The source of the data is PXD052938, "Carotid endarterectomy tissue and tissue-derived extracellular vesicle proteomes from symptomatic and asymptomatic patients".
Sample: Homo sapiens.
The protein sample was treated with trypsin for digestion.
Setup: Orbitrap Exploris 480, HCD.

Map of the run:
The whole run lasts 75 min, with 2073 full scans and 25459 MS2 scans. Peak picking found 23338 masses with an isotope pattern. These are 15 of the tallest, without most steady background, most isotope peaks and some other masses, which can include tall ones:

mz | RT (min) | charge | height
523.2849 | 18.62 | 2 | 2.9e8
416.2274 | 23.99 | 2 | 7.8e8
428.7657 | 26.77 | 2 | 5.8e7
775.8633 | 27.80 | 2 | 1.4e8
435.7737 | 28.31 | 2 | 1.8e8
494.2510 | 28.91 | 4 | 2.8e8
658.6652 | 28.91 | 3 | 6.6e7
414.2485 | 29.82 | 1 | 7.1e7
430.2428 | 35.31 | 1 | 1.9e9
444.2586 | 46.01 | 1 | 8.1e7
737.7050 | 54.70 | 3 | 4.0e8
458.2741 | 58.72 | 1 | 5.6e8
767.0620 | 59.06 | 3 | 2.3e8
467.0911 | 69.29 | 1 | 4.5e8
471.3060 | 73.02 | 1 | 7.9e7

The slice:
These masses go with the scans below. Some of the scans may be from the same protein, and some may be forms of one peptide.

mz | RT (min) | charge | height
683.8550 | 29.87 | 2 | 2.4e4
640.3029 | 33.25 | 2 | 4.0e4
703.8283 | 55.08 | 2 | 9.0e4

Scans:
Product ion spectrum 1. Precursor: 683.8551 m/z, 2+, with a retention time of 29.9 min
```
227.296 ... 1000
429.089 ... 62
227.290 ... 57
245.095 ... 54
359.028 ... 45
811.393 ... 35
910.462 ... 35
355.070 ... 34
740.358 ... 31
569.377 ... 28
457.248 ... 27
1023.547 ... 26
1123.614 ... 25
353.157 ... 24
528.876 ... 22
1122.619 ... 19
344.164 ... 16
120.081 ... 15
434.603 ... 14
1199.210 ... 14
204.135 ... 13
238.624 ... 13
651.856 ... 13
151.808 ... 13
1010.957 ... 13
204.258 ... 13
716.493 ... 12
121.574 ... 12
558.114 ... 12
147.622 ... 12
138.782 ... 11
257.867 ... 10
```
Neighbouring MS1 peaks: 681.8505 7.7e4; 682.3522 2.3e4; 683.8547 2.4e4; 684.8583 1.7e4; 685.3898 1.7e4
Interpreted peaks: 204.135 = y2 | 740.358 = y7 | 811.393 = y8 | 910.462 = y9 | 1023.547 = y10 | 1122.619 = y11 | 245.095 = b2 | 344.164 = b3 | 457.248 = b4 | 651.856 = precursor-CH4SO 2+ | 1123.614 = y11 isotope
Ranking:
1) PM(+15.99)VLVAGQYSTGK [75%]
2) P(+15.99)MVLVAGQYSTGK [15%]
Protein: EH domain-containing protein 2 (EHD2, Q9NZN4)

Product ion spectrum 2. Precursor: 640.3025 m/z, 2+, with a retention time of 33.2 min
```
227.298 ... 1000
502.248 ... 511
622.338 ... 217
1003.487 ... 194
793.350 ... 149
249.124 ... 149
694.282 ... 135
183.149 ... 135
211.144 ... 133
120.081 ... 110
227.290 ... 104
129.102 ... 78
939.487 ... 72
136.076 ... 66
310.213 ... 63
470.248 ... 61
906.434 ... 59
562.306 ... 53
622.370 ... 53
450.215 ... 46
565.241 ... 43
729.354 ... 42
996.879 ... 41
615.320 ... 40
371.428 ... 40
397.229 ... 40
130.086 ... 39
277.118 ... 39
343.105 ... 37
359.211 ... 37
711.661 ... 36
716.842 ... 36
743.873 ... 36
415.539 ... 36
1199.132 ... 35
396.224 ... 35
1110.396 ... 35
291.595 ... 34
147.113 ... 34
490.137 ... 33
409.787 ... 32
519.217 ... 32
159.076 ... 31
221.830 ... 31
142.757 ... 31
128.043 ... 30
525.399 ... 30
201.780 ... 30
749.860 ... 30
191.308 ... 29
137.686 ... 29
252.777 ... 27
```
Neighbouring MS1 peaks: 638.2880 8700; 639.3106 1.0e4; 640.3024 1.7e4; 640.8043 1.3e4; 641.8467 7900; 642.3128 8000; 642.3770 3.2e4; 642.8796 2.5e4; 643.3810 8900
Interpreted peaks: 450.215 = y3 | 565.241 = y4 | 694.282 = y5 | 793.350 = y6 | 906.434 = y7 | 1003.487 = y8 | 502.248 = y8 2+ | 277.118 = b2 | 729.354 = y6-CH4SO | 939.487 = y8-CH4SO | 470.248 = y8-CH4SO 2+ | 249.124 = a2 | 310.213 = int PLV | 120.081 = immonium F
Ranking:
1) FEPLVEDM(+15.99)QR [99%]
Protein: Apolipoprotein E (APOE, P02649)

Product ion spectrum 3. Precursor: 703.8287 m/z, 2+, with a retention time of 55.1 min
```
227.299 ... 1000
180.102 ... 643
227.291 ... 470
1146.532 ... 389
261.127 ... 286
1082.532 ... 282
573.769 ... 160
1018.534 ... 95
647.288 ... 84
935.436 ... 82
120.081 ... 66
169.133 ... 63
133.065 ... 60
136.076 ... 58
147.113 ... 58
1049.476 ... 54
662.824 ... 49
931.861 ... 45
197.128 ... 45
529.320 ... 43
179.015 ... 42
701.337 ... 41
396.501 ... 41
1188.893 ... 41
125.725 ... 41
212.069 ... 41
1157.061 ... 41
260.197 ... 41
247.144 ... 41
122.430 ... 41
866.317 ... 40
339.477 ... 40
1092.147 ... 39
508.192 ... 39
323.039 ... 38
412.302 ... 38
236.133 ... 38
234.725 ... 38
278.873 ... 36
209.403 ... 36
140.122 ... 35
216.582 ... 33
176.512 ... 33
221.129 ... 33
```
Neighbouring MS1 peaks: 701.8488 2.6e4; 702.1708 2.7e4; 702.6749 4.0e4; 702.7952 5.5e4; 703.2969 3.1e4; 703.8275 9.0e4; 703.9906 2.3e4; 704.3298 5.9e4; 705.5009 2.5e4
Interpreted peaks: 147.113 = y1 | 701.337 = y5 | 935.436 = y7 | 1049.476 = y8 | 1146.532 = y9 | 573.769 = y9 2+ | 647.288 = y10 2+ | 261.127 = b2 | 197.128 = b2-CH4SO | 120.081 = immonium F
Ranking:
1) IM(+15.99)PNSFIMM(+31.99)FK [45%]
2) IM(+15.99)PNSFIM(+31.99)MFK [45%]
Protein: Procollagen C-endopeptidase enhancer 2 (PCOLCE2, Q9UKZ9)

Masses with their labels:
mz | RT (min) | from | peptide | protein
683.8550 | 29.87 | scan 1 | PM(+15.99)VLVAGQYSTGK (site uncertain) | EHD2
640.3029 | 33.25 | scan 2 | FEPLVEDM(+15.99)QR | APOE
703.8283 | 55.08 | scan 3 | IM(+15.99)PNSFIMM(+31.99)FK (site uncertain) | PCOLCE2